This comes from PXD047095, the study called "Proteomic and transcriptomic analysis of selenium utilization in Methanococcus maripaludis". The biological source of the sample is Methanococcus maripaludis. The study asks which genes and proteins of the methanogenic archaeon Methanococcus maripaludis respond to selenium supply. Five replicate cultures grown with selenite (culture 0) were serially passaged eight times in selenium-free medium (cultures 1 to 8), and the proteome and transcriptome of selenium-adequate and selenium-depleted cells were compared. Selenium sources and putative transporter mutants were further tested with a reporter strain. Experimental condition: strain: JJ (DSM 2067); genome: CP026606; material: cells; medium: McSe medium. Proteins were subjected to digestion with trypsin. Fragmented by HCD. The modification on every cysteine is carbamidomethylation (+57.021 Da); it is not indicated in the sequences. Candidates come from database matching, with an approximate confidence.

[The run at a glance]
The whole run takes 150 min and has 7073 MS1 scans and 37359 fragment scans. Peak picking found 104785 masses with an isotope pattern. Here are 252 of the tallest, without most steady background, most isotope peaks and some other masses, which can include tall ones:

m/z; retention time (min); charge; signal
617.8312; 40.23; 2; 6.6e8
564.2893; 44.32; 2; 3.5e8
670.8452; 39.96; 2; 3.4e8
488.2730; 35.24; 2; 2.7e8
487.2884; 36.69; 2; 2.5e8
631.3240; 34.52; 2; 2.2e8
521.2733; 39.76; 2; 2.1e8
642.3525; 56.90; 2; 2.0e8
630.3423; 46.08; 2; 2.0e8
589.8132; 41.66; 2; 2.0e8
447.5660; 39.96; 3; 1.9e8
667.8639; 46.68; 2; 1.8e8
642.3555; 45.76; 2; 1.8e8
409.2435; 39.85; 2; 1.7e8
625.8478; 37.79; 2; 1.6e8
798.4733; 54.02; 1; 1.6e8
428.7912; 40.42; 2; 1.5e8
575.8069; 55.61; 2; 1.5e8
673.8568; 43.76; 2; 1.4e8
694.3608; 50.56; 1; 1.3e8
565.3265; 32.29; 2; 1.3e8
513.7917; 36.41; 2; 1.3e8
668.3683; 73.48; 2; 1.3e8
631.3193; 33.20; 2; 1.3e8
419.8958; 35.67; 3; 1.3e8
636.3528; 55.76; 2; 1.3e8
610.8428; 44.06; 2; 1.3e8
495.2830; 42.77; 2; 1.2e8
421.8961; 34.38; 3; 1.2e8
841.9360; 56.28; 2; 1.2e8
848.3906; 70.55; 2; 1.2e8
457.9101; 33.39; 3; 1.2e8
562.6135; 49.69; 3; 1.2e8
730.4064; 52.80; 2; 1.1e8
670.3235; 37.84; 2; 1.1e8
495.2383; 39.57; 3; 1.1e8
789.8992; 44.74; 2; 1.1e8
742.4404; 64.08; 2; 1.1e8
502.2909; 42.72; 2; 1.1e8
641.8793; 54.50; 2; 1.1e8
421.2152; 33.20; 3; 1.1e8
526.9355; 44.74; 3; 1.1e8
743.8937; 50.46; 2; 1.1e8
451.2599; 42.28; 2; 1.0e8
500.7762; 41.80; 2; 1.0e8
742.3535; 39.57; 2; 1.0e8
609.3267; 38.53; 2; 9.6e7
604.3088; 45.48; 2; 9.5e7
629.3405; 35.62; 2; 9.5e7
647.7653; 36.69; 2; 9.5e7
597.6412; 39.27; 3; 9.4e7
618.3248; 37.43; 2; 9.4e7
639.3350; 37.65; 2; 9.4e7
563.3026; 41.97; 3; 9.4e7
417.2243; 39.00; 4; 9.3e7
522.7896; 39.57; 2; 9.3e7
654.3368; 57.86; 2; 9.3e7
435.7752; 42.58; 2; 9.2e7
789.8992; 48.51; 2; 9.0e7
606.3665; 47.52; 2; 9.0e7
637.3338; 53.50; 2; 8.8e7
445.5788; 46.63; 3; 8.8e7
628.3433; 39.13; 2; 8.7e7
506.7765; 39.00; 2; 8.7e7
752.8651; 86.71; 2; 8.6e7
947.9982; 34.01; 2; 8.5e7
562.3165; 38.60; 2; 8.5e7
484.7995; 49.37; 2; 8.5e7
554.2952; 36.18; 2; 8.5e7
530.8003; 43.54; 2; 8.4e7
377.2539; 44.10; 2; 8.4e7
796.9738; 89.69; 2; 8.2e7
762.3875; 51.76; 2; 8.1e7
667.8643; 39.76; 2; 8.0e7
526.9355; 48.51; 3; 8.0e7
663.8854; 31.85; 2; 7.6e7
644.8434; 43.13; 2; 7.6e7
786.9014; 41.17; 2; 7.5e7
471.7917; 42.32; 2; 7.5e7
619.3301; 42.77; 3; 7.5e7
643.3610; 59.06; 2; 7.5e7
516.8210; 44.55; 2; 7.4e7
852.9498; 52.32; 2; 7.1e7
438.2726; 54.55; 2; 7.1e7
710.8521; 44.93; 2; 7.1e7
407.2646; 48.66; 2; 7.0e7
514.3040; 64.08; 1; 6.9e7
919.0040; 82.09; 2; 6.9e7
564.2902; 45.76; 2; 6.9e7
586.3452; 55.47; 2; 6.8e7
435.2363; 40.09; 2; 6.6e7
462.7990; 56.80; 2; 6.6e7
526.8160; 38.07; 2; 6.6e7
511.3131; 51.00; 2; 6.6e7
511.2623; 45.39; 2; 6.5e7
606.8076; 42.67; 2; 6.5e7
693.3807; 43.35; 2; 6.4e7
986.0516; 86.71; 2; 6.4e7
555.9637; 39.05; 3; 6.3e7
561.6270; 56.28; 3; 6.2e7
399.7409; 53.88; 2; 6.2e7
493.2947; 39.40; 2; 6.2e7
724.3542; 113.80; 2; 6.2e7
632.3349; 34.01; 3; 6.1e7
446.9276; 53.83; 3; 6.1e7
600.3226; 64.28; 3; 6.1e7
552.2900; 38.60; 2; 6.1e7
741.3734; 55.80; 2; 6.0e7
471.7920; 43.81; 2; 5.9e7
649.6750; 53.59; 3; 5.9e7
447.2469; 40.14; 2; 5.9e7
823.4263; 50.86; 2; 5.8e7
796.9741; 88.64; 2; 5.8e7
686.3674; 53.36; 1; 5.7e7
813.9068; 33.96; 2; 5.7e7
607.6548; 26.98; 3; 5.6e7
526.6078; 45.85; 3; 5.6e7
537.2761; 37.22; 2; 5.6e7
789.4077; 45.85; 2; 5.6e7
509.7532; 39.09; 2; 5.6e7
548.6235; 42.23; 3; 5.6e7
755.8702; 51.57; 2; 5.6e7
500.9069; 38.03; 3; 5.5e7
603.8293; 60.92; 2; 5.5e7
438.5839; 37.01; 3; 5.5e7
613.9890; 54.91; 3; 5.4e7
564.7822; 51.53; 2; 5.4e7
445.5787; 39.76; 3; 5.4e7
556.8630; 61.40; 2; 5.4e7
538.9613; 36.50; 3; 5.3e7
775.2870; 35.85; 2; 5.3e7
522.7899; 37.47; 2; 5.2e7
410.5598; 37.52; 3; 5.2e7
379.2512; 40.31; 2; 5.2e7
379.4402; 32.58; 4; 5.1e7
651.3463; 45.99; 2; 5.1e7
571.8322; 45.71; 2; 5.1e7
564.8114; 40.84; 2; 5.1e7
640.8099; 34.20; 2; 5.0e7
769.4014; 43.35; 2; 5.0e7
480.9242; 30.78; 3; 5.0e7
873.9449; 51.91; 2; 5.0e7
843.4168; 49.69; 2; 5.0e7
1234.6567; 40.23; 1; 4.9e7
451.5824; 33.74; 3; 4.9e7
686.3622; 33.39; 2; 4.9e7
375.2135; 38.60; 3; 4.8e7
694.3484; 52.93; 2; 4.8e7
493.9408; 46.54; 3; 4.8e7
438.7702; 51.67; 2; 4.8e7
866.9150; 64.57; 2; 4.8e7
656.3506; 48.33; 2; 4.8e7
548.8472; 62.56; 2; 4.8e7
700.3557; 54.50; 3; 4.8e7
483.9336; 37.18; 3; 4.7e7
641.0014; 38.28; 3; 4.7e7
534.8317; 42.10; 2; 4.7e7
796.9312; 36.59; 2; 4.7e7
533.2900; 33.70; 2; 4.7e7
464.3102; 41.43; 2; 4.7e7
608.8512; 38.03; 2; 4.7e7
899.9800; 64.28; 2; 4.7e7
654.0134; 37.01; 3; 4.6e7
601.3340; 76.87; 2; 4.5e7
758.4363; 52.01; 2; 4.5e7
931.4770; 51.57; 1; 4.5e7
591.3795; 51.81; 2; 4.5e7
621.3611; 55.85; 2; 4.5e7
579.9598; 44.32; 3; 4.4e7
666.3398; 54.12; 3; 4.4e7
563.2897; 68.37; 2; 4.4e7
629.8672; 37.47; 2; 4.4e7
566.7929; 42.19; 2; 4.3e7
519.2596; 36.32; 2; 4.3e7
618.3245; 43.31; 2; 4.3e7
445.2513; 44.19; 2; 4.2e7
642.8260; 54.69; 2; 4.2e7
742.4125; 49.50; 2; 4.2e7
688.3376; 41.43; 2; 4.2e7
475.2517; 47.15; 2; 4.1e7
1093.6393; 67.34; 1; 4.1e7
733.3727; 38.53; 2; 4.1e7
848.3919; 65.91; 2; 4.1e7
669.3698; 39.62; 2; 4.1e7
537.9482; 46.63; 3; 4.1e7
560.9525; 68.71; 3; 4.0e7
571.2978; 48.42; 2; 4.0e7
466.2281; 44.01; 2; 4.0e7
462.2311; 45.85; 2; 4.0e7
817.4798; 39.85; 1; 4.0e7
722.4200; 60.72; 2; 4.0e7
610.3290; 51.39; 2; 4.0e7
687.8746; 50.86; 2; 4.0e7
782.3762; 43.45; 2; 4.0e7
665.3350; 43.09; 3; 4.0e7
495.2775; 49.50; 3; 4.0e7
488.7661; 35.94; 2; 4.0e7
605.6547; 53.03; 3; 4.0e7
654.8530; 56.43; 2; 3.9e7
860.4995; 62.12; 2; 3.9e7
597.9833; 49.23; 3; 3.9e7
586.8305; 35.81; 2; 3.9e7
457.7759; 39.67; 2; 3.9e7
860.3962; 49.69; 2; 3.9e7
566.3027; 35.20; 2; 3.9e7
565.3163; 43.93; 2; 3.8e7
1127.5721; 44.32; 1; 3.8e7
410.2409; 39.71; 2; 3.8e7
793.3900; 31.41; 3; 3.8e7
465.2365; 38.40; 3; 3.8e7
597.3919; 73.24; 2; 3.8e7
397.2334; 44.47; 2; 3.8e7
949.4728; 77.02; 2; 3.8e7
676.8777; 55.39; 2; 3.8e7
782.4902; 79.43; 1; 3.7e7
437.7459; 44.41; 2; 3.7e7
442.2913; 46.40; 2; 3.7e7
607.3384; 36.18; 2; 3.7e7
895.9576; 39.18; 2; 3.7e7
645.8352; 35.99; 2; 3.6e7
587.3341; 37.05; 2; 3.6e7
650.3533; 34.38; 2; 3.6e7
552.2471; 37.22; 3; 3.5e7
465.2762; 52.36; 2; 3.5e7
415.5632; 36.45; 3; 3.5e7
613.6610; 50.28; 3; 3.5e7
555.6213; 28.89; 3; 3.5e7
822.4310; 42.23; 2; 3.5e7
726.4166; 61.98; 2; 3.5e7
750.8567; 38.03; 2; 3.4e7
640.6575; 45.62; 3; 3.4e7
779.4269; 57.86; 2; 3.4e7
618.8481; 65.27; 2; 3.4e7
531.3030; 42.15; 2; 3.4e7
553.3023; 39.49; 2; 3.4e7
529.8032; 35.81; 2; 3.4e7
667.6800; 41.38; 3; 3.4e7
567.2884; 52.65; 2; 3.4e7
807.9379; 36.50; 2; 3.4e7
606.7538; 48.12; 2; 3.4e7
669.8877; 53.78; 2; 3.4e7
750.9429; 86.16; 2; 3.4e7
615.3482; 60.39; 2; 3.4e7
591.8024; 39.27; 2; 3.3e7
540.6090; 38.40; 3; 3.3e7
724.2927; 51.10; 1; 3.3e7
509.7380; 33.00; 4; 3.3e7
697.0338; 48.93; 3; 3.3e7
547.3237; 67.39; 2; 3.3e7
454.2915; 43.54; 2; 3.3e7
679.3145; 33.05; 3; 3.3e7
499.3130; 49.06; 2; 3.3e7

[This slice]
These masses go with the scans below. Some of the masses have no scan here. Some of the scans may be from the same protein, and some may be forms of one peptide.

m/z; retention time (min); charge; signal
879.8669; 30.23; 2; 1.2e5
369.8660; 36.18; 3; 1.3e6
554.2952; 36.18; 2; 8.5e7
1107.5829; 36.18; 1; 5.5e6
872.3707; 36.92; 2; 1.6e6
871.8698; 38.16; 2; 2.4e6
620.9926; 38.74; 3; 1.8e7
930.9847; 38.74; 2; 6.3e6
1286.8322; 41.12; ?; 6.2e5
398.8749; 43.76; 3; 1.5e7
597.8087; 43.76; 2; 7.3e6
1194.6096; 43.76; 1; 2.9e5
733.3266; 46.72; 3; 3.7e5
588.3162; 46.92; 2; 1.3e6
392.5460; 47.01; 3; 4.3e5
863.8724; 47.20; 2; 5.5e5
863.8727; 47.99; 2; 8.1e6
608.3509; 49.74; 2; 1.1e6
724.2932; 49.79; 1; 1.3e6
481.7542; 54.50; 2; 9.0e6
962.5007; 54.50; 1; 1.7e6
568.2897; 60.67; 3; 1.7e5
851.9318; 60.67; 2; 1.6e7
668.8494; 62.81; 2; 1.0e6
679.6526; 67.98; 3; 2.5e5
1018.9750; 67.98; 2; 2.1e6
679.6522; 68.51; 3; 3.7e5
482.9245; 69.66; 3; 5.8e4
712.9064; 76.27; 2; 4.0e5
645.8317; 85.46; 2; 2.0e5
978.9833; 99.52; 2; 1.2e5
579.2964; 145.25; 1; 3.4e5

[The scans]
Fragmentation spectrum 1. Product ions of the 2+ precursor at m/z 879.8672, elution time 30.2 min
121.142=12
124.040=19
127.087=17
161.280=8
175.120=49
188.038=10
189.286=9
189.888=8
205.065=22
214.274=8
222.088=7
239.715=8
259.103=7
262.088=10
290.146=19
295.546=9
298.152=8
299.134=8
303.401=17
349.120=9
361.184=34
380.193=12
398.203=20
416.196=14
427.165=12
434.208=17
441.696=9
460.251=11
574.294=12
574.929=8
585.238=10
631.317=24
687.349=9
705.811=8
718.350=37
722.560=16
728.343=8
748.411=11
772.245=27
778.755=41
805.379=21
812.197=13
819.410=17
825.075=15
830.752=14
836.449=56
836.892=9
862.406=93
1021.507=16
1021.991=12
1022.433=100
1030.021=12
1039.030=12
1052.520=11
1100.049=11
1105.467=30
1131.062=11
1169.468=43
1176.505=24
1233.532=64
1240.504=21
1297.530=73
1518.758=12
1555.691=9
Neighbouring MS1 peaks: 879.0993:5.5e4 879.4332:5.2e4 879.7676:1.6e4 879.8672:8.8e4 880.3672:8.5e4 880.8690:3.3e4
Candidate: GM[Oxidation]GSLGAM[Oxidation]CGSSGNVADR
Probability correct: 99%
Alternative assignments: -
Identified fragments: 175.120 = y1; 205.065 = b2; 259.103 = SGN internal; 262.088 = b3; 290.146 = y2; 349.120 = b4; 361.184 = y3; 398.203 = b5-CH4SO; 460.251 = y4; 574.294 = y5; 585.238 = y11(2+); 631.317 = y6; 705.811 = y14(2+); 718.350 = y7; 805.379 = y8; 862.406 = y9; 1022.433 = y10; 1105.467 = y11-CH4SO; 1169.468 = y11; 1176.505 = y12-CH4SO; 1233.532 = y13-CH4SO; 1240.504 = y12; 1297.530 = y13

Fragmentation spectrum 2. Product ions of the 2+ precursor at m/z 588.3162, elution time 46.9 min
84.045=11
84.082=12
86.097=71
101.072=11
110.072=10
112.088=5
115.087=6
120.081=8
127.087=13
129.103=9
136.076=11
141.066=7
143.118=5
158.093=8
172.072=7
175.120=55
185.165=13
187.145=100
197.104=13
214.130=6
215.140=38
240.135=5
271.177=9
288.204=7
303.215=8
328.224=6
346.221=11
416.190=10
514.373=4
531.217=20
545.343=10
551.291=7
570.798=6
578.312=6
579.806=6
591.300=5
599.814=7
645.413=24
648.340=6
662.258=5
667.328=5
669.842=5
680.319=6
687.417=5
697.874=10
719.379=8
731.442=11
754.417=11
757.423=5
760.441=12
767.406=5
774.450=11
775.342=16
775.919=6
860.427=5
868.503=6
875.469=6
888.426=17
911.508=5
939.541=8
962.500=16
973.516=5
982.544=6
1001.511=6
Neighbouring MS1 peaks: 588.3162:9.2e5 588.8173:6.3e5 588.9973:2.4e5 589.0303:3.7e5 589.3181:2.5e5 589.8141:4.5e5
Candidate: GRSDDMLIIR
Probability correct: 99%
Alternative assignments: -
Identified fragments: 86.097 = Imm-L/I; 112.088 = Imm-R-NH3; 158.093 = y1-NH3; 175.120 = y1; 197.104 = b2-NH3; 214.130 = b2; 271.177 = y2-NH3; 288.204 = y2; 416.190 = b4; 514.373 = y4; 531.217 = b5; 551.291 = y9-NH3(2+); 579.806 = p-NH3(2+); 645.413 = y5; 662.258 = b6; 760.441 = y6; 775.342 = b7; 860.427 = a8; 875.469 = y7; 888.426 = b8; 962.500 = y8; 973.516 = a9; 1001.511 = b9

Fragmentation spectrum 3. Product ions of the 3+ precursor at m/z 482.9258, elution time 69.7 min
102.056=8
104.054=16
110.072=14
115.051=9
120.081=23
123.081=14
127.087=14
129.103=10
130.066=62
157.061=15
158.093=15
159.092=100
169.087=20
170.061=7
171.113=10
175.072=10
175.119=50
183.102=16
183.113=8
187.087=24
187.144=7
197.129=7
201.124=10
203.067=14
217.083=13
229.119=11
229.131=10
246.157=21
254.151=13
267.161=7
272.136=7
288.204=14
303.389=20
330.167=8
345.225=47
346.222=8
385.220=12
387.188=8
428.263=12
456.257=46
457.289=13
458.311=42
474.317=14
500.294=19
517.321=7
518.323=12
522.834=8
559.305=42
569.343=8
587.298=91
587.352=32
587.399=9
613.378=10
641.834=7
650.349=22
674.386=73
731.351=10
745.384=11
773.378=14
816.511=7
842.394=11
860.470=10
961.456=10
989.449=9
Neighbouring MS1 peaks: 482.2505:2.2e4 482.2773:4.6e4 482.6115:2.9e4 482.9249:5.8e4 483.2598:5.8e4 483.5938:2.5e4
Candidate: RDIAMWSEIVAR
Probability correct: 99%
Alternative assignments: -
Identified fragments: 102.056 = Imm-E; 104.054 = Imm-M; 158.093 = y1-NH3; 159.092 = Imm-W; 171.113 = VA internal; 175.119 = y1; 201.124 = DI-CO internal; 217.083 = SE internal; 229.119 = DI internal; 229.131 = y2-NH3; 246.157 = y2; 272.136 = b2; 330.167 = SEI internal; 345.225 = y3; 385.220 = b3; 387.188 = b6(2+); 428.263 = a4; 456.257 = b4; 458.311 = y4; 559.305 = a5; 569.343 = y5-H2O; 587.298 = b5; 587.352 = y5; 674.386 = y6; 745.384 = a6; 773.378 = b6; 842.394 = b7-H2O; 860.470 = y7; 961.456 = a8; 989.449 = b8

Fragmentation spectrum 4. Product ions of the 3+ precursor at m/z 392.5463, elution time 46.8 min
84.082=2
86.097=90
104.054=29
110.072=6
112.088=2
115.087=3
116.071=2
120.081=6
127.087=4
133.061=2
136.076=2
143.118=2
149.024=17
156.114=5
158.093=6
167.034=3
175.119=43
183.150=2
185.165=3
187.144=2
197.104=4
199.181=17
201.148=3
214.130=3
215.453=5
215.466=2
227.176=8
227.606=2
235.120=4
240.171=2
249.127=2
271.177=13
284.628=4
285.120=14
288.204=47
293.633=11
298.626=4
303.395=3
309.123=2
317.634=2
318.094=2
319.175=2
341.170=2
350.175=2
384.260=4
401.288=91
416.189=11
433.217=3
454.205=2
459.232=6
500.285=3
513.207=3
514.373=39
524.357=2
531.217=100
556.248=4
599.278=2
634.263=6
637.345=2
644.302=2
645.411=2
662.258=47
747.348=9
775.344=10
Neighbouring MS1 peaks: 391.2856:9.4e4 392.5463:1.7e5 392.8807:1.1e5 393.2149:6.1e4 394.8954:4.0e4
The same neutral mass as scan 2, at another charge and at about the same time. Shared peaks include scan 2's b4, b5, b6, b7, y1, y2, y4 and y5.
Candidate: GRSDDMLIIR
Probability correct: 99%
Alternative assignments: -
Identified fragments: 86.097 = Imm-L/I; 104.054 = Imm-M; 112.088 = Imm-R-NH3; 158.093 = y1-NH3; 175.119 = y1; 197.104 = b2-NH3; 199.181 = LI-CO internal; 201.148 = y3(2+); 214.130 = b2; 227.176 = LI internal; 271.177 = y2-NH3; 288.204 = y2; 318.094 = SDD internal; 384.260 = y3-NH3; 401.288 = y3; 416.189 = b4; 513.207 = b5-H2O; 514.373 = y4; 531.217 = b5; 634.263 = a6; 645.411 = y5; 662.258 = b6; 747.348 = a7; 775.344 = b7

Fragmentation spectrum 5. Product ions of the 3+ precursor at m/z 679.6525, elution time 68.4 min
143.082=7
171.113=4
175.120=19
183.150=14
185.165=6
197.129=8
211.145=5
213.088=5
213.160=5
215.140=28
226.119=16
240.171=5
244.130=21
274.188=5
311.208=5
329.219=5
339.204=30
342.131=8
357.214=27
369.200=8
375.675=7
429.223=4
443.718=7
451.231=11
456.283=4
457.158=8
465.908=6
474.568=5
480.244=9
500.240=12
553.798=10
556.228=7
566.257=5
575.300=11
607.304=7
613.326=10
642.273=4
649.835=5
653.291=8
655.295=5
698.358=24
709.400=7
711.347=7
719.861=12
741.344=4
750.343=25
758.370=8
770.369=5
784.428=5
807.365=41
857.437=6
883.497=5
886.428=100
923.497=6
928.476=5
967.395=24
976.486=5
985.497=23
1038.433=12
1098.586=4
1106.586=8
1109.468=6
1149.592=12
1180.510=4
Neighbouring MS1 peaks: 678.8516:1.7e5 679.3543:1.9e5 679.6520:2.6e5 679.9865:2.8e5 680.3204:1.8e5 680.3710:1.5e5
Candidate: DSDGK[Carbamyl]LVVAAACGPSDFER
Probability correct: 70%
Alternative assignments: [Carbamyl]-DSDGKLVVAAACGPSDFER (15%); other (15%)
The peaks do not settle the modification site.
Identified fragments for the first candidate: 175.120 = y1; 226.119 = y3(2+); 375.675 = y6(2+); 429.223 = b8(2+); 451.231 = y3; 566.257 = y4; 642.273 = b6-NH3; 653.291 = y5; 741.344 = b7-NH3; 750.343 = y6; 758.370 = b7; 807.365 = y7; 857.437 = b8; 928.476 = b9; 967.395 = y8; 1038.433 = y9; 1109.468 = y10; 1180.510 = y11

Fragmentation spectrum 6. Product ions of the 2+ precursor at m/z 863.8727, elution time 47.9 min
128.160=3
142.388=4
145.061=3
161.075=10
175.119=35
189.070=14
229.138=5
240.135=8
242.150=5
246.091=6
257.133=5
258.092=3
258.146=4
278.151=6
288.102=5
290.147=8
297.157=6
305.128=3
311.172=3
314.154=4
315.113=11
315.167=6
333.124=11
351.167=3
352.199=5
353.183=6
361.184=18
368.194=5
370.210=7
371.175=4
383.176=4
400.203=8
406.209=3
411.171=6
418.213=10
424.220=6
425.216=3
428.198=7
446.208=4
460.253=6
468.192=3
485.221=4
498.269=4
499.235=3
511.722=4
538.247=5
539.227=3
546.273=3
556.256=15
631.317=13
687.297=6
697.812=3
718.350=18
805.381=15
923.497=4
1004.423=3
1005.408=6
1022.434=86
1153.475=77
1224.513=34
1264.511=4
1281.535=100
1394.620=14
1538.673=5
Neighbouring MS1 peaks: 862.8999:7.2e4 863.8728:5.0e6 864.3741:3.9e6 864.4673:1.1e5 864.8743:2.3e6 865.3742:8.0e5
Relative to scan 1, the neutral mass is about 31.99 Da lighter. Recurring here: that scan's y1, y2, y3, y4, y6, y7, y8 and y10.
Candidate: GMGSLGAMCGSSGNVADR
Probability correct: 99%
Alternative assignments: -
Identified fragments: 145.061 = GS internal; 161.075 = a2; 175.119 = y1; 189.070 = b2; 240.135 = GSL-H2O internal; 242.150 = LGA internal; 246.091 = b3; 258.146 = GSL internal; 290.147 = y2; 305.128 = a4; 315.113 = b4-H2O; 315.167 = GSLG internal; 333.124 = b4; 361.184 = y3; 418.213 = a5; 428.198 = b5-H2O; 446.208 = b5; 460.253 = y4; 485.221 = b6-H2O; 511.722 = y10(2+); 556.256 = b7-H2O; 631.317 = y6; 687.297 = b8-H2O; 697.812 = y14(2+); 718.350 = y7; 805.381 = y8; 1004.423 = y10-H2O; 1005.408 = y10-NH3; 1022.434 = y10; 1153.475 = y11; 1224.513 = y12; 1264.511 = y13-NH3; 1281.535 = y13; 1394.620 = y14; 1538.673 = y16

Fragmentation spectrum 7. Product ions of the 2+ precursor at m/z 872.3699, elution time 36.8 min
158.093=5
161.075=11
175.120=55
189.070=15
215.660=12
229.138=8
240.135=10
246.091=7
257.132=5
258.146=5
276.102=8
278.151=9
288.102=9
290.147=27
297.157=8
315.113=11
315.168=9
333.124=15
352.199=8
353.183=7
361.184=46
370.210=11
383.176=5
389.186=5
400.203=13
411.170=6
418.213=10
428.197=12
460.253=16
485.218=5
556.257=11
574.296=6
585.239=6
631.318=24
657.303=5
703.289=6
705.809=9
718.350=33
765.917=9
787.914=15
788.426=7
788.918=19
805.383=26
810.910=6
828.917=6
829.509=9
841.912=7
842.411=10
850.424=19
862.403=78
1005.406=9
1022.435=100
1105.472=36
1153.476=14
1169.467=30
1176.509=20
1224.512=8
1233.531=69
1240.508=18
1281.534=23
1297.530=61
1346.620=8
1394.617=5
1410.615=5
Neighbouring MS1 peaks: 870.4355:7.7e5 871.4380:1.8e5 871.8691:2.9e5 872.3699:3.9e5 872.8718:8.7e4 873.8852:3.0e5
Candidate: GMGSLGAM[Oxidation]CGSSGNVADR at M+1
Probability correct: 99%
Alternative assignments: -
Identified fragments: 158.093 = y1-NH3; 161.075 = a2; 175.120 = y1; 189.070 = b2; 240.135 = GSL-H2O internal; 246.091 = b3; 258.146 = GSL internal; 276.102 = MGS internal; 290.147 = y2; 315.113 = b4-H2O; 315.168 = GSLG internal; 333.124 = b4; 361.184 = y3; 389.186 = MGSL internal; 428.197 = b5-H2O; 460.253 = y4; 485.218 = b6-H2O; 556.257 = b7-H2O; 574.296 = y5; 585.239 = y11(2+); 631.318 = y6; 657.303 = b8-CH4SO; 703.289 = b8-H2O; 705.809 = y14(2+); 718.350 = y7; 805.383 = y8; 862.403 = y9; 1005.406 = y10-NH3; 1022.435 = y10; 1105.472 = y11-CH4SO; 1169.467 = y11; 1176.509 = y12-CH4SO; 1233.531 = y13-CH4SO; 1240.508 = y12; 1297.530 = y13; 1346.620 = y14-CH4SO; 1410.615 = y14

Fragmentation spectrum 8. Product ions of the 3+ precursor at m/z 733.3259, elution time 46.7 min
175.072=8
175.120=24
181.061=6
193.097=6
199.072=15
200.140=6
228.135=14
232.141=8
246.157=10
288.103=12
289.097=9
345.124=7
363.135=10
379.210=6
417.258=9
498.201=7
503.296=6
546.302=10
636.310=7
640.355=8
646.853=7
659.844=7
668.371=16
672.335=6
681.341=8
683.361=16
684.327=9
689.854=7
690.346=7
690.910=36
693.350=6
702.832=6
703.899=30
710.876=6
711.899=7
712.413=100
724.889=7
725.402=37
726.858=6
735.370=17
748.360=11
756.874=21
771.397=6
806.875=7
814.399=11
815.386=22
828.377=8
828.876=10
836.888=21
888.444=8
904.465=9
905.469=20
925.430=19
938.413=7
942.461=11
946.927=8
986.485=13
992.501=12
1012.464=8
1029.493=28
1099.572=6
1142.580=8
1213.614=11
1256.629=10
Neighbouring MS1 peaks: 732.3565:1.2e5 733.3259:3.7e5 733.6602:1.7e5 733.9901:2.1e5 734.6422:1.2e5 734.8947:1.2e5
Candidate: SSMGYCGAQNLSE[Methyl]MHERAR
Probability correct: 60%
Alternative assignments: SSMGYCGAQNLSEMHE[Methyl]RAR (25%); other (15%)
The peaks do not settle the modification site.
Identified fragments for the first candidate: 175.072 = b2; 175.120 = y1; 246.157 = y2; 288.103 = b3-H2O; 289.097 = CGA internal; 345.124 = b4-H2O; 363.135 = b4; 684.327 = y11-NH3(2+); 748.360 = y13-NH3(2+); 756.874 = y13(2+); 828.377 = y14-NH3(2+); 828.876 = y14-NH3(2+) M+1; 836.888 = y14(2+); 925.430 = y7-NH3; 938.413 = y16-NH3(2+); 942.461 = y7; 946.927 = y16(2+); 1029.493 = y8; 1142.580 = y9; 1256.629 = y10

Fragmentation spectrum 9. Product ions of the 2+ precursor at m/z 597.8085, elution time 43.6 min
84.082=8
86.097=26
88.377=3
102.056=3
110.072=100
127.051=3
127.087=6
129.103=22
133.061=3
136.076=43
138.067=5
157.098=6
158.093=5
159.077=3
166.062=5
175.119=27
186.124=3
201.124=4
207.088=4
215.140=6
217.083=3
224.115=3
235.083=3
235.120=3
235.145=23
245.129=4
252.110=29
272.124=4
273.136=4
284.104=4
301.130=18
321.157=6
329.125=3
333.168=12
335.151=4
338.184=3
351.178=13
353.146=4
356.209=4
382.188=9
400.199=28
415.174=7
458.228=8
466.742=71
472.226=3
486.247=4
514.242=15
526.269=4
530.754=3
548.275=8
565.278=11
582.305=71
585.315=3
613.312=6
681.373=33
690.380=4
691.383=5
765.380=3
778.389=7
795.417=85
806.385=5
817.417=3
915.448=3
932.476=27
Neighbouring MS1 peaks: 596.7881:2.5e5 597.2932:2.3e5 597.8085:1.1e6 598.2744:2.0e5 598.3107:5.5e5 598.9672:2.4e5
Candidate: VYHNVPFYR
Probability correct: 99%
Alternative assignments: -
Identified fragments: 110.072 = Imm-H; 136.076 = Imm-Y; 158.093 = y1-NH3; 175.119 = y1; 224.115 = HN-CO internal; 235.145 = a2; 245.129 = b2-H2O; 252.110 = HN internal; 273.136 = YH-CO internal; 301.130 = YH internal; 321.157 = y2-NH3; 338.184 = y2; 351.178 = HNV internal; 382.188 = b3-H2O; 400.199 = b3; 415.174 = YHN internal; 458.228 = y7-NH3(2+); 466.742 = y7(2+); 486.247 = a4; 514.242 = b4; 548.275 = y8(2+); 565.278 = y4-NH3; 582.305 = y4; 585.315 = a5; 613.312 = b5; 681.373 = y5; 778.389 = y6-NH3; 795.417 = y6; 915.448 = y7-NH3; 932.476 = y7

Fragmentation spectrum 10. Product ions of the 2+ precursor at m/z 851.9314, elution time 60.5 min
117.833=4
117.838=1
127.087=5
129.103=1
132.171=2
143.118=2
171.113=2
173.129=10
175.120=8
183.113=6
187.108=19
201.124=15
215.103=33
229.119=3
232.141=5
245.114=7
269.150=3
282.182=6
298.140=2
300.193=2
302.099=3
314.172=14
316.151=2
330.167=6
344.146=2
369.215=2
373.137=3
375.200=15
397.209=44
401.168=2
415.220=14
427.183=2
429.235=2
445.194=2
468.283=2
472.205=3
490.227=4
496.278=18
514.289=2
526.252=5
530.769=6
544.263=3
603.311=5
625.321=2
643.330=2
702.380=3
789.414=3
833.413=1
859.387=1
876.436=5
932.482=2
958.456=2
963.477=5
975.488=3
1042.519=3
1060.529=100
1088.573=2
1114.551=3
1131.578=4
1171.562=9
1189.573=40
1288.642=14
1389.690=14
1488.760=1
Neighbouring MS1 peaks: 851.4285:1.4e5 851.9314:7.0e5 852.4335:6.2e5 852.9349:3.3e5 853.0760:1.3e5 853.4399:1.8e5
Candidate: DVVTVEPSSSVLDAER
Probability correct: 99%
Alternative assignments: -
Identified fragments: 173.129 = VT-CO internal; 175.120 = y1; 183.113 = VT-H2O internal; 187.108 = a2; 201.124 = VT internal; 215.103 = b2; 229.119 = VE internal; 282.182 = VVT-H2O internal; 300.193 = VVT internal; 314.172 = b3; 330.167 = TVE internal; 375.200 = y3; 397.209 = b4-H2O; 401.168 = EPSS internal; 415.220 = b4; 429.235 = VTVE internal; 490.227 = y4; 496.278 = b5-H2O; 514.289 = b5; 530.769 = y10(2+); 603.311 = y5; 625.321 = b6-H2O; 643.330 = b6; 702.380 = y6; 789.414 = y7; 963.477 = y9; 1042.519 = y10-H2O; 1060.529 = y10; 1171.562 = y11-H2O; 1189.573 = y11; 1288.642 = y12; 1389.690 = y13; 1488.760 = y14

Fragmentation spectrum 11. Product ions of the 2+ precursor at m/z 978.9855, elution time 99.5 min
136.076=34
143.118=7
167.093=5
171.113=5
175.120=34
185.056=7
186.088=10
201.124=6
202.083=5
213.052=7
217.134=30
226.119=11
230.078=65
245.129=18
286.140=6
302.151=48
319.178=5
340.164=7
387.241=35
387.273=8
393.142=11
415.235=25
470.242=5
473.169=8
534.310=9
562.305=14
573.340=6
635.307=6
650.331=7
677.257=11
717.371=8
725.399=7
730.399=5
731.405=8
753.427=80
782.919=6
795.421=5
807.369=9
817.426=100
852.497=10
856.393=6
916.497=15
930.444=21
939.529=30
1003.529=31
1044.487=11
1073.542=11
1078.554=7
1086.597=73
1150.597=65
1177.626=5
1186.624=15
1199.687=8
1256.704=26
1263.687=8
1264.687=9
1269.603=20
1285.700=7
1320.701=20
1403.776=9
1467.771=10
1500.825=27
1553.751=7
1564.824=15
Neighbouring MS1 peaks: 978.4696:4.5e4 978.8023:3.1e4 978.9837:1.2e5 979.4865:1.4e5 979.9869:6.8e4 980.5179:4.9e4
Candidate: DNYPFGIFSVPM[Oxidation]GEIVR
Probability correct: 99%
Alternative assignments: -
Identified fragments: 136.076 = Imm-Y; 143.118 = GI-CO internal; 171.113 = GI internal; 175.120 = y1; 202.083 = a2; 213.052 = b2-NH3; 217.134 = PF-CO internal; 230.078 = b2; 245.129 = PF internal; 302.151 = PFG internal; 387.273 = y3; 393.142 = b3; 415.235 = PFGI internal; 473.169 = b4-NH3; 562.305 = PFGIF internal; 573.340 = y5; 677.257 = b6-NH3; 753.427 = y7-CH4SO; 782.919 = y14(2+); 807.369 = b7; 817.426 = y7; 852.497 = y8-CH4SO; 916.497 = y8; 939.529 = y9-CH4SO; 1003.529 = y9; 1086.597 = y10-CH4SO; 1150.597 = y10; 1199.687 = y11-CH4SO; 1256.704 = y12-CH4SO; 1263.687 = y11; 1264.687 = y11 M+1; 1320.701 = y12; 1403.776 = y13-CH4SO; 1467.771 = y13; 1500.825 = y14-CH4SO; 1564.824 = y14

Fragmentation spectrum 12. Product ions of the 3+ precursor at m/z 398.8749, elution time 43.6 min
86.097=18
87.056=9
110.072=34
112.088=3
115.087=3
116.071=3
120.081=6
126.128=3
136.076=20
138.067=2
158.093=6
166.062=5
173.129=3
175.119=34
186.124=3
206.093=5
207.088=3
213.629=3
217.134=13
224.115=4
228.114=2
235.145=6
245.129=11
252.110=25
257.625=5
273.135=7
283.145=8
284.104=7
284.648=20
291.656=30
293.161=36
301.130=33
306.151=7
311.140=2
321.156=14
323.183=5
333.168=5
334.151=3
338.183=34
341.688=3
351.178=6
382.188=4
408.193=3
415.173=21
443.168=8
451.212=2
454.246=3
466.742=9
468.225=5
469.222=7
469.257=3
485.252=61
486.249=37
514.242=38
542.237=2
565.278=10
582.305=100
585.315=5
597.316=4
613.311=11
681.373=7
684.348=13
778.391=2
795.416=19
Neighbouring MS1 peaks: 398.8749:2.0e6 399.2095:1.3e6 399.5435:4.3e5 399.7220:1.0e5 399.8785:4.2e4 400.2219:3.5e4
The same neutral mass as scan 9, in a different charge state and at about the same time. Shared peaks include scan 9's b4, b5, y1, y2, y4, y5, y6 and y7(2+).
Candidate: VYHNVPFYR
Probability correct: 99%
Alternative assignments: -
Identified fragments: 87.056 = Imm-N; 110.072 = Imm-H; 112.088 = Imm-R-NH3; 120.081 = Imm-F; 136.076 = Imm-Y; 158.093 = y1-NH3; 175.119 = y1; 224.115 = HN-CO internal; 235.145 = a2; 245.129 = b2-H2O; 252.110 = HN internal; 257.625 = b4(2+); 273.135 = YH-CO internal; 283.145 = y4-NH3(2+); 291.656 = y4(2+); 301.130 = YH internal; 311.140 = FY internal; 321.156 = y2-NH3; 338.183 = y2; 351.178 = HNV internal; 382.188 = b3-H2O; 408.193 = PFY internal; 415.173 = YHN internal; 466.742 = y7(2+); 468.225 = y3-NH3; 485.252 = y3; 486.249 = a4; 514.242 = b4; 565.278 = y4-NH3; 582.305 = y4; 585.315 = a5; 613.311 = b5; 681.373 = y5; 778.391 = y6-NH3; 795.416 = y6

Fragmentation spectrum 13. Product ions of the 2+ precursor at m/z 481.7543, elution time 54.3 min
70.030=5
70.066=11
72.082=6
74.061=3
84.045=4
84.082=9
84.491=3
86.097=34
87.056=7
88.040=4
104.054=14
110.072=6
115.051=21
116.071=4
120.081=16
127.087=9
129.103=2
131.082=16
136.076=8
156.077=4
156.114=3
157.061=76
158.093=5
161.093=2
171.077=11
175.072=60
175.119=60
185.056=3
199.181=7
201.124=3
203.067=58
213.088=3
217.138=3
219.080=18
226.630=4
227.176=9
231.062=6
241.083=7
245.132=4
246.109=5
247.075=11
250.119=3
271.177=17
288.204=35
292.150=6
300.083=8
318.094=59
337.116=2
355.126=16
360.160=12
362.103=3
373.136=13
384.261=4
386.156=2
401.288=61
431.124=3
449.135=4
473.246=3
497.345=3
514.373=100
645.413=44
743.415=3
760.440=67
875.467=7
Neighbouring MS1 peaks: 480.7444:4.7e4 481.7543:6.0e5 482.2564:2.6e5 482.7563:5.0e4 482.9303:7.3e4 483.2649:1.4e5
Relative to scan 4, the neutral mass is about 213.12 Da lighter. The peaks in common include that scan's y1, y2, y3, y4 and y5. Moved by the same mass: that scan's b4 to 203.067 (b2 here), b5 to 318.094 (b3 here), b6 to 449.135 (b4 here).
Candidate: SDDMLIIR
Probability correct: 99%
Alternative assignments: -
Identified fragments: 86.097 = Imm-L/I; 88.040 = Imm-D; 104.054 = Imm-M; 158.093 = y1-NH3; 175.072 = a2; 175.119 = y1; 185.056 = b2-H2O; 199.181 = LI-CO internal; 203.067 = b2; 217.138 = ML-CO internal; 219.080 = DM-CO internal; 227.176 = LI internal; 231.062 = DD internal; 245.132 = ML internal; 247.075 = DM internal; 271.177 = y2-NH3; 288.204 = y2; 300.083 = b3-H2O; 318.094 = b3; 360.160 = DML internal; 362.103 = DDM internal; 384.261 = y3-NH3; 401.288 = y3; 431.124 = b4-H2O; 449.135 = b4; 473.246 = DMLI internal; 497.345 = y4-NH3; 514.373 = y4; 645.413 = y5; 743.415 = y6-NH3; 760.440 = y6; 875.467 = y7

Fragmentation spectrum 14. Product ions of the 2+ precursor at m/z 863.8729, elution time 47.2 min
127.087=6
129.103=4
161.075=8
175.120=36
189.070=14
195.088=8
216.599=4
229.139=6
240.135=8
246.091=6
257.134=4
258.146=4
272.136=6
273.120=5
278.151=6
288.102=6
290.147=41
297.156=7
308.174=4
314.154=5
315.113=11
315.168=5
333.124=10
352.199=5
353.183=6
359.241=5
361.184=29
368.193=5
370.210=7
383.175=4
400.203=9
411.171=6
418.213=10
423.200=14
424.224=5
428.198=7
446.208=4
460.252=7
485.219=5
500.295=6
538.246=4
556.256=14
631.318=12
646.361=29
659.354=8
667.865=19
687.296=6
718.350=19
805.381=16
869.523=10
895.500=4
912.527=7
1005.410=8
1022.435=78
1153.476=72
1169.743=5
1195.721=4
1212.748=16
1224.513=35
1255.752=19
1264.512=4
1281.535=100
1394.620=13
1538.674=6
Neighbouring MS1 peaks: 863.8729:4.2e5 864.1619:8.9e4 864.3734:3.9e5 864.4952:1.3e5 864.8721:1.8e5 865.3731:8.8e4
Same precursor as scan 6. Shared peaks include that scan's y7, y8, y10, y11, y12, y13, y14 and y16.
Candidate: GMGSLGAMCGSSGNVADR
Probability correct: 99%
Alternative assignments: -
Identified fragments: 161.075 = a2; 175.120 = y1; 189.070 = b2; 240.135 = GSL-H2O internal; 246.091 = b3; 258.146 = GSL internal; 272.136 = y2-H2O; 273.120 = y2-NH3; 290.147 = y2; 315.113 = b4-H2O; 315.168 = GSLG internal; 333.124 = b4; 361.184 = y3; 418.213 = a5; 428.198 = b5-H2O; 446.208 = b5; 460.252 = y4; 485.219 = b6-H2O; 556.256 = b7-H2O; 631.318 = y6; 687.296 = b8-H2O; 718.350 = y7; 805.381 = y8; 1005.410 = y10-NH3; 1022.435 = y10; 1153.476 = y11; 1224.513 = y12; 1264.512 = y13-NH3; 1281.535 = y13; 1394.620 = y14; 1538.674 = y16

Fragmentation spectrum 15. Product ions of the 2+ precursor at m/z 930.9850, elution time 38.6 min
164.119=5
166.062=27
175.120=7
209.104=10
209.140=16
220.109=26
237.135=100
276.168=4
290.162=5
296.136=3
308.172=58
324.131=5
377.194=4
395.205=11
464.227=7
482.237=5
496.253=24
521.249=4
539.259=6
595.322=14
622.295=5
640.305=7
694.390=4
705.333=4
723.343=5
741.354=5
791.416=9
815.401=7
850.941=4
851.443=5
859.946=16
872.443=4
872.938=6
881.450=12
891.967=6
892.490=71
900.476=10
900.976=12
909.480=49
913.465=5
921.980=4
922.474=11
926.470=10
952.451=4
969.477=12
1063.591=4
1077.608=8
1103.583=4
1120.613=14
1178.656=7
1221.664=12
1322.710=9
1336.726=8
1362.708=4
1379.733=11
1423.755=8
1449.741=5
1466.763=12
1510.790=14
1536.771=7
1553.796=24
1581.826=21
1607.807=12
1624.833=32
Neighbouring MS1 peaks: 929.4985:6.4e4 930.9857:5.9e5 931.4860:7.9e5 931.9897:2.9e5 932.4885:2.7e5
Candidate: VHASSGTTGK[Carbamyl]PTVVGYTR
Probability correct: 90%
Alternative assignments: -
Identified fragments: 175.120 = y1; 209.104 = HA internal; 209.140 = a2; 237.135 = b2; 276.168 = y2; 290.162 = b3-H2O; 296.136 = HAS internal; 308.172 = b3; 377.194 = b4-H2O; 395.205 = b4; 464.227 = b5-H2O; 482.237 = b5; 496.253 = y4; 521.249 = b6-H2O; 539.259 = b6; 595.322 = y5; 622.295 = b7-H2O; 640.305 = b7; 694.390 = y6; 723.343 = b8-H2O; 741.354 = b8; 872.443 = y17-H2O(2+); 872.938 = y17-NH3(2+); 881.450 = y17(2+); 892.490 = y8; 921.980 = p-H2O(2+); 922.474 = p-NH3(2+); 952.451 = b10-NH3; 969.477 = b10; 1063.591 = y9; 1103.583 = y10-NH3; 1120.613 = y10; 1221.664 = y11; 1322.710 = y12; 1362.708 = y13-NH3; 1379.733 = y13; 1449.741 = y14-NH3; 1466.763 = y14; 1536.771 = y15-NH3; 1553.796 = y15; 1607.807 = y16-NH3; 1624.833 = y16

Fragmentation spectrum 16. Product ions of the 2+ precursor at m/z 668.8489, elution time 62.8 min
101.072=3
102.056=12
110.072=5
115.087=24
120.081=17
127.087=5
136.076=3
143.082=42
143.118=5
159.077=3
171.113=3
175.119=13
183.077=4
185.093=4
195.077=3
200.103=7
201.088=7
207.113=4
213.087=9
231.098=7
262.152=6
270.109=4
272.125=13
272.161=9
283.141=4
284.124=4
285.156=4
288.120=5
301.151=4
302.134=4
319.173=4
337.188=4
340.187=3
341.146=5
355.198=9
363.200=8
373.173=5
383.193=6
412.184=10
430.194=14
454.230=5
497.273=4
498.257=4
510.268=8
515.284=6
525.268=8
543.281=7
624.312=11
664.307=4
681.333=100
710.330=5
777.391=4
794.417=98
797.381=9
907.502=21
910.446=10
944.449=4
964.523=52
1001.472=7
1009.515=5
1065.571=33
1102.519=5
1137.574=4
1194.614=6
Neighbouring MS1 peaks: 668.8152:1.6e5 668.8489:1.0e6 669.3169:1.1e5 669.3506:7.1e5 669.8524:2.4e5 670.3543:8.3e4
Candidate: AAETGILGNFTSR
Probability correct: 99%
Alternative assignments: -
Identified fragments: 102.056 = Imm-E; 115.087 = a2; 120.081 = Imm-F; 143.082 = b2; 143.118 = GI-CO internal; 159.077 = TG internal; 171.113 = GI internal; 175.119 = y1; 183.077 = AE-H2O internal; 201.088 = AE internal; 213.087 = ET-H2O internal; 231.098 = ET internal; 262.152 = y2; 270.109 = ETG-H2O internal; 272.125 = b3; 272.161 = TGI internal; 284.124 = AET-H2O internal; 285.156 = LGN internal; 288.120 = ETG internal; 302.134 = AET internal; 363.200 = y3; 373.173 = b4; 412.184 = b5-H2O; 430.194 = b5; 510.268 = y4; 515.284 = a6; 525.268 = b6-H2O; 543.281 = b6; 624.312 = y5; 664.307 = y6-NH3; 681.333 = y6; 777.391 = y7-NH3; 794.417 = y7; 907.502 = y8; 964.523 = y9; 1065.571 = y10; 1194.614 = y11

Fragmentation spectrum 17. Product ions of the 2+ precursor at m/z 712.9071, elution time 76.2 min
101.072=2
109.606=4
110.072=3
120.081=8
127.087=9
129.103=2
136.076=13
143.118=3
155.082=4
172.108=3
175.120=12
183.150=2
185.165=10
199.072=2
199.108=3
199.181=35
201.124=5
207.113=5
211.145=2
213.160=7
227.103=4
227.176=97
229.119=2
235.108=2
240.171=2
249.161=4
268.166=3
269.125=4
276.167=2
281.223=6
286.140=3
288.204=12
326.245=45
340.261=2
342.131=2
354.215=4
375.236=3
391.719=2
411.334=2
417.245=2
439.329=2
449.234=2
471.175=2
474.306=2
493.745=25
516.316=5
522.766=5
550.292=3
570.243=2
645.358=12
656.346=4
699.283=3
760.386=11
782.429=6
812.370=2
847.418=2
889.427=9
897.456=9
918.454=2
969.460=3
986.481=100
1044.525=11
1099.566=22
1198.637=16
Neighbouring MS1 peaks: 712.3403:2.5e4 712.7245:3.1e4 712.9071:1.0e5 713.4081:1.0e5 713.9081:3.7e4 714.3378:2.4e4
Candidate: LLVLPEDEVEIR
Probability correct: 99%
Alternative assignments: -
Identified fragments: 175.120 = y1; 183.150 = LP-CO internal; 185.165 = LV-CO internal; 199.108 = PE-CO internal; 199.181 = a2; 201.124 = EV-CO internal; 211.145 = LP internal; 213.160 = LV internal; 227.103 = PE internal; 227.176 = b2; 229.119 = EV internal; 288.204 = y2; 326.245 = b3; 342.131 = PED internal; 411.334 = a4; 417.245 = y3; 439.329 = b4; 471.175 = PEDE internal; 493.745 = y8(2+); 516.316 = y4; 550.292 = y9(2+); 570.243 = PEDEV internal; 645.358 = y5; 699.283 = PEDEVE internal; 760.386 = y6; 889.427 = y7; 969.460 = y8-NH3; 986.481 = y8; 1099.566 = y9; 1198.637 = y10

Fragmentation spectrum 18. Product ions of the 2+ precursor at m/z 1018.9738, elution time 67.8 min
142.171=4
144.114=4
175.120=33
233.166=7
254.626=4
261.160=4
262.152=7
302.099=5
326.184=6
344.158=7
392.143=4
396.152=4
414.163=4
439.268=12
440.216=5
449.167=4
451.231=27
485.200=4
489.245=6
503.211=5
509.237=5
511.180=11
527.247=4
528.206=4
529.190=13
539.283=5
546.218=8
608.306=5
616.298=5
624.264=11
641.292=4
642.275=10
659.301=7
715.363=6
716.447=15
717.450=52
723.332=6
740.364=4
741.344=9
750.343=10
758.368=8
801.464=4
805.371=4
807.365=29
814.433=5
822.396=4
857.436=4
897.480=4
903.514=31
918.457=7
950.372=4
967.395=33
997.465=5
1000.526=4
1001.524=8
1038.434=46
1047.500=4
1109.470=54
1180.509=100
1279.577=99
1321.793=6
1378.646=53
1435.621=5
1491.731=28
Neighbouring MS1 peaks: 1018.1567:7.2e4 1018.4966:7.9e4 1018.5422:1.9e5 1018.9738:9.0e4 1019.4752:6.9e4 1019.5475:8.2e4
Candidate: DSDGK[Carbamyl]LVVAAACGPSDFER
Probability correct: 90%
Alternative assignments: -
Identified fragments: 175.120 = y1; 344.158 = DGK[Carbamyl] internal; 392.143 = DFE internal; 451.231 = y3; 528.206 = b5-H2O; 529.190 = b5-NH3; 546.218 = b5; 641.292 = b6-H2O; 642.275 = b6-NH3; 659.301 = b6; 740.364 = b7-H2O; 741.344 = b7-NH3; 750.343 = y6; 758.368 = b7; 807.365 = y7; 857.436 = b8; 950.372 = y8-NH3; 967.395 = y8; 1038.434 = y9; 1109.470 = y10; 1180.509 = y11; 1279.577 = y12; 1378.646 = y13; 1491.731 = y14

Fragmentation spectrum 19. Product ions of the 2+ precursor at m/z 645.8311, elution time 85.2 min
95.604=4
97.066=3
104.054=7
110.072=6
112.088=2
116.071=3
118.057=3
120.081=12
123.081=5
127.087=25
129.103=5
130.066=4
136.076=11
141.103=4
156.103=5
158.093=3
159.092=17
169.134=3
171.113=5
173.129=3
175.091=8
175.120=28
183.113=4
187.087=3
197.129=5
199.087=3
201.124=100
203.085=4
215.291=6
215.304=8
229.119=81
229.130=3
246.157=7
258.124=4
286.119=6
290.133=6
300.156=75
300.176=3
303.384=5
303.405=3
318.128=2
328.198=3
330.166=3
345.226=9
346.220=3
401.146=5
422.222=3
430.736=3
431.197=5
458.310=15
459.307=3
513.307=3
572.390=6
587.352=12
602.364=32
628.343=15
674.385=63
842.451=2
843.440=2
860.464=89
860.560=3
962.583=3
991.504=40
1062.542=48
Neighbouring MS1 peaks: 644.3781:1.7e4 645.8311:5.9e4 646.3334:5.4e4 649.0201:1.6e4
Relative to scan 3, the neutral mass is about 156.11 Da lighter. The peaks in common include scan 3's y1, y2, y3, y4, y5, y6 and y7. Shifted by that mass: scan 3's b3 to 229.119 (b2 here), b4 to 300.156 (b3 here), b5 to 431.197 (b4 here).
Candidate: DIAMWSEIVAR
Probability correct: 99%
Alternative assignments: -
Identified fragments: 104.054 = Imm-M; 112.088 = Imm-R-NH3; 158.093 = y1-NH3; 159.092 = Imm-W; 171.113 = VA internal; 175.091 = AM-CO internal; 175.120 = y1; 201.124 = a2; 203.085 = AM internal; 229.119 = b2; 229.130 = y2-NH3; 246.157 = y2; 290.133 = MW-CO internal; 300.156 = b3; 318.128 = MW internal; 328.198 = y3-NH3; 330.166 = SEI internal; 345.226 = y3; 422.222 = y7-NH3(2+); 430.736 = y7(2+); 431.197 = b4; 458.310 = y4; 587.352 = y5; 674.385 = y6; 842.451 = y7-H2O; 843.440 = y7-NH3; 860.464 = y7; 991.504 = y8; 1062.542 = y9

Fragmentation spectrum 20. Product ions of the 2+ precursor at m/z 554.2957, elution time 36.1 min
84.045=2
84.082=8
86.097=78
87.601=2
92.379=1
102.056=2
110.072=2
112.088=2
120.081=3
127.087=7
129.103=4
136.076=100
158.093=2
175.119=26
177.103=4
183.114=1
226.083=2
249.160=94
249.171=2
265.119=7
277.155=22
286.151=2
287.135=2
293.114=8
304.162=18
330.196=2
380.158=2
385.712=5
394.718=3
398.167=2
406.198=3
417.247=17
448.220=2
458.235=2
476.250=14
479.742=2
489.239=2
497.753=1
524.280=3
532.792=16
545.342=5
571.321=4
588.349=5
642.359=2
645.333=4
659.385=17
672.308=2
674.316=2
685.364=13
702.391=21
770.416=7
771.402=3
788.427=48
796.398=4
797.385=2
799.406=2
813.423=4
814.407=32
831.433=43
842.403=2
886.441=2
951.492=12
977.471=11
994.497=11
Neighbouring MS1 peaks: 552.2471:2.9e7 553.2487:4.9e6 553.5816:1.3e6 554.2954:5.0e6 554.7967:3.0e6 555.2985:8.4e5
Candidate: LYENK[Carbamyl]IER
Probability correct: 90%
Alternative assignments: -
Identified fragments: 84.045 = Imm-E-H2O; 86.097 = Imm-L/I; 102.056 = Imm-E; 112.088 = Imm-R-NH3; 136.076 = Imm-Y; 158.093 = y1-NH3; 175.119 = y1; 249.160 = a2; 265.119 = YE-CO internal; 277.155 = b2; 286.151 = y2-H2O; 287.135 = y2-NH3; 293.114 = YE internal; 304.162 = y2; 406.198 = b3; 417.247 = y3; 458.235 = b7-H2O(2+); 489.239 = y7-NH3(2+); 497.753 = y7(2+); 571.321 = y4-NH3; 588.349 = y4; 674.316 = b5-NH3; 685.364 = y5-NH3; 702.391 = y5; 813.423 = y6-H2O; 814.407 = y6-NH3; 831.433 = y6; 977.471 = y7-NH3; 994.497 = y7

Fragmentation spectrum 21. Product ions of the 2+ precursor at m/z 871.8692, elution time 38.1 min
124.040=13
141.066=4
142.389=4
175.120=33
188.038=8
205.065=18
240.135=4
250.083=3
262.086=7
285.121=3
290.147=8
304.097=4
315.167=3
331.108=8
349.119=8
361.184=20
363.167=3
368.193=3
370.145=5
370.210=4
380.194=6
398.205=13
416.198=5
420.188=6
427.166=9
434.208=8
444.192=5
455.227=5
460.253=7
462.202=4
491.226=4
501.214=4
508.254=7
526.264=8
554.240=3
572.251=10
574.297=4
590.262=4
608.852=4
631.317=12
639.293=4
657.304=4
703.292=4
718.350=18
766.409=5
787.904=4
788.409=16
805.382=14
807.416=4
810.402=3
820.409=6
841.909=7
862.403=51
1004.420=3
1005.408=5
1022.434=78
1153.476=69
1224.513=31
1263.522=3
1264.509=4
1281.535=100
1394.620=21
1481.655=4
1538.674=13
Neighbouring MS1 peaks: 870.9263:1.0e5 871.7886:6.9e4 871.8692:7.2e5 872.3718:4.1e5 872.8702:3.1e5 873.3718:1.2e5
Compared with scan 1, the neutral mass is about 16.00 Da lighter. Recurring here: scan 1's y3, y4, y5, y6, y7, y8, y9 and y10. Shifted by that mass: that scan's y11 to 1153.476, y12 to 1224.513, y13 to 1281.535.
Candidate: GM[Oxidation]GSLGAMCGSSGNVADR
Probability correct: 99%
Alternative assignments: -
Identified fragments: 141.066 = b2-CH4SO; 175.120 = y1; 205.065 = b2; 262.086 = b3; 285.121 = b4-CH4SO; 290.147 = y2; 315.167 = GSLG internal; 331.108 = b4-H2O; 349.119 = b4; 361.184 = y3; 398.205 = b5-CH4SO; 434.208 = a5; 444.192 = b5-H2O; 455.227 = b6-CH4SO; 460.253 = y4; 462.202 = b5; 501.214 = b6-H2O; 526.264 = b7-CH4SO; 572.251 = b7-H2O; 574.297 = y5; 590.262 = b7; 631.317 = y6; 657.304 = b8-CH4SO; 703.292 = b8-H2O; 718.350 = y7; 805.382 = y8; 862.403 = y9; 1004.420 = y10-H2O; 1005.408 = y10-NH3; 1022.434 = y10; 1153.476 = y11; 1224.513 = y12; 1263.522 = y13-H2O; 1264.509 = y13-NH3; 1281.535 = y13; 1394.620 = y14; 1481.655 = y15; 1538.674 = y16

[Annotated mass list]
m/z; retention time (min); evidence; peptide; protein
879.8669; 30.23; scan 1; GM[Oxidation]GSLGAM[Oxidation]CGSSGNVADR; guaB
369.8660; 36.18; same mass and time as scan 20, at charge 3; LYENK[Carbamyl]IER; guaB
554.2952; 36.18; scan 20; LYENK[Carbamyl]IER; guaB
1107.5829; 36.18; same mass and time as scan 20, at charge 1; LYENK[Carbamyl]IER; guaB
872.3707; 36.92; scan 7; GMGSLGAM[Oxidation]CGSSGNVADR at M+1; guaB
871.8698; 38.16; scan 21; GM[Oxidation]GSLGAMCGSSGNVADR; guaB
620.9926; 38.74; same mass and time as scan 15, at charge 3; VHASSGTTGK[Carbamyl]PTVVGYTR; Phenylacetate-CoA ligase (A0A8T4H2Y1)
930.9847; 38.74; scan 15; VHASSGTTGK[Carbamyl]PTVVGYTR; Phenylacetate-CoA ligase (A0A8T4H2Y1)
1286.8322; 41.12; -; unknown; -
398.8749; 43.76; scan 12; VYHNVPFYR; Phenylacetate-CoA ligase (A0A8T4H2Y1)
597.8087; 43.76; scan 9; VYHNVPFYR; Phenylacetate-CoA ligase (A0A8T4H2Y1)
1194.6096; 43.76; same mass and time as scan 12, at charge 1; VYHNVPFYR; Phenylacetate-CoA ligase (A0A8T4H2Y1)
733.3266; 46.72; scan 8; SSMGYCGAQNLSE[Methyl]MHERAR (site uncertain); a variant or close relative of guaB
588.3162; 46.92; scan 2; GRSDDMLIIR; Phenylacetate-CoA ligase (A0A8T4H2Y1)
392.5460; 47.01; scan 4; GRSDDMLIIR; Phenylacetate-CoA ligase (A0A8T4H2Y1)
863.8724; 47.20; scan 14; GMGSLGAMCGSSGNVADR; guaB
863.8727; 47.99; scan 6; GMGSLGAMCGSSGNVADR; guaB
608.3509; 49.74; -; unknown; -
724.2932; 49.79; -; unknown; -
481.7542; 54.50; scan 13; SDDMLIIR; Phenylacetate-CoA ligase (A0A8T4H2Y1)
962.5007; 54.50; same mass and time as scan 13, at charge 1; SDDMLIIR; Phenylacetate-CoA ligase (A0A8T4H2Y1)
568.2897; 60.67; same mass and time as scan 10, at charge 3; DVVTVEPSSSVLDAER; guaB
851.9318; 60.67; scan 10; DVVTVEPSSSVLDAER; guaB
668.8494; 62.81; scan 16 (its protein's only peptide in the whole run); AAETGILGNFTSR; pgi (rests on one peptide)
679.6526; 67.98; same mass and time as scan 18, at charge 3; DSDGK[Carbamyl]LVVAAACGPSDFER; guaB
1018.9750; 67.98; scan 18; DSDGK[Carbamyl]LVVAAACGPSDFER; guaB
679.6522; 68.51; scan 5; DSDGK[Carbamyl]LVVAAACGPSDFER (site uncertain); guaB
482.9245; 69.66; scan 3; RDIAMWSEIVAR; Phenylacetate-CoA ligase (A0A8T4H2Y1)
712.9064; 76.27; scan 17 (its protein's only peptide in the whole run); LLVLPEDEVEIR; Uncharacterized protein (A0A2L1C8D3) (rests on one peptide)
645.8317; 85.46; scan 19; DIAMWSEIVAR; Phenylacetate-CoA ligase (A0A8T4H2Y1)
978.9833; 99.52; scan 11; DNYPFGIFSVPM[Oxidation]GEIVR; Phenylacetate-CoA ligase (A0A8T4H2Y1)
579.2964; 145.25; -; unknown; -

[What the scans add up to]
- Scans 1, 5, 6, 7, 8, 10, 14, 18, 20 and 21: 5 peptides of Inosine-5'-monophosphate dehydrogenase (guaB, A0A8T3W730) or of its close relatives.
- Scans 2, 3, 4, 9, 11, 12, 13, 15 and 19: 7 peptides of Phenylacetate-CoA ligase (HNP85_000374, A0A8T4H2Y1). These scans cover residues 30-38, 70-116 and 324-333 of its 432 residues.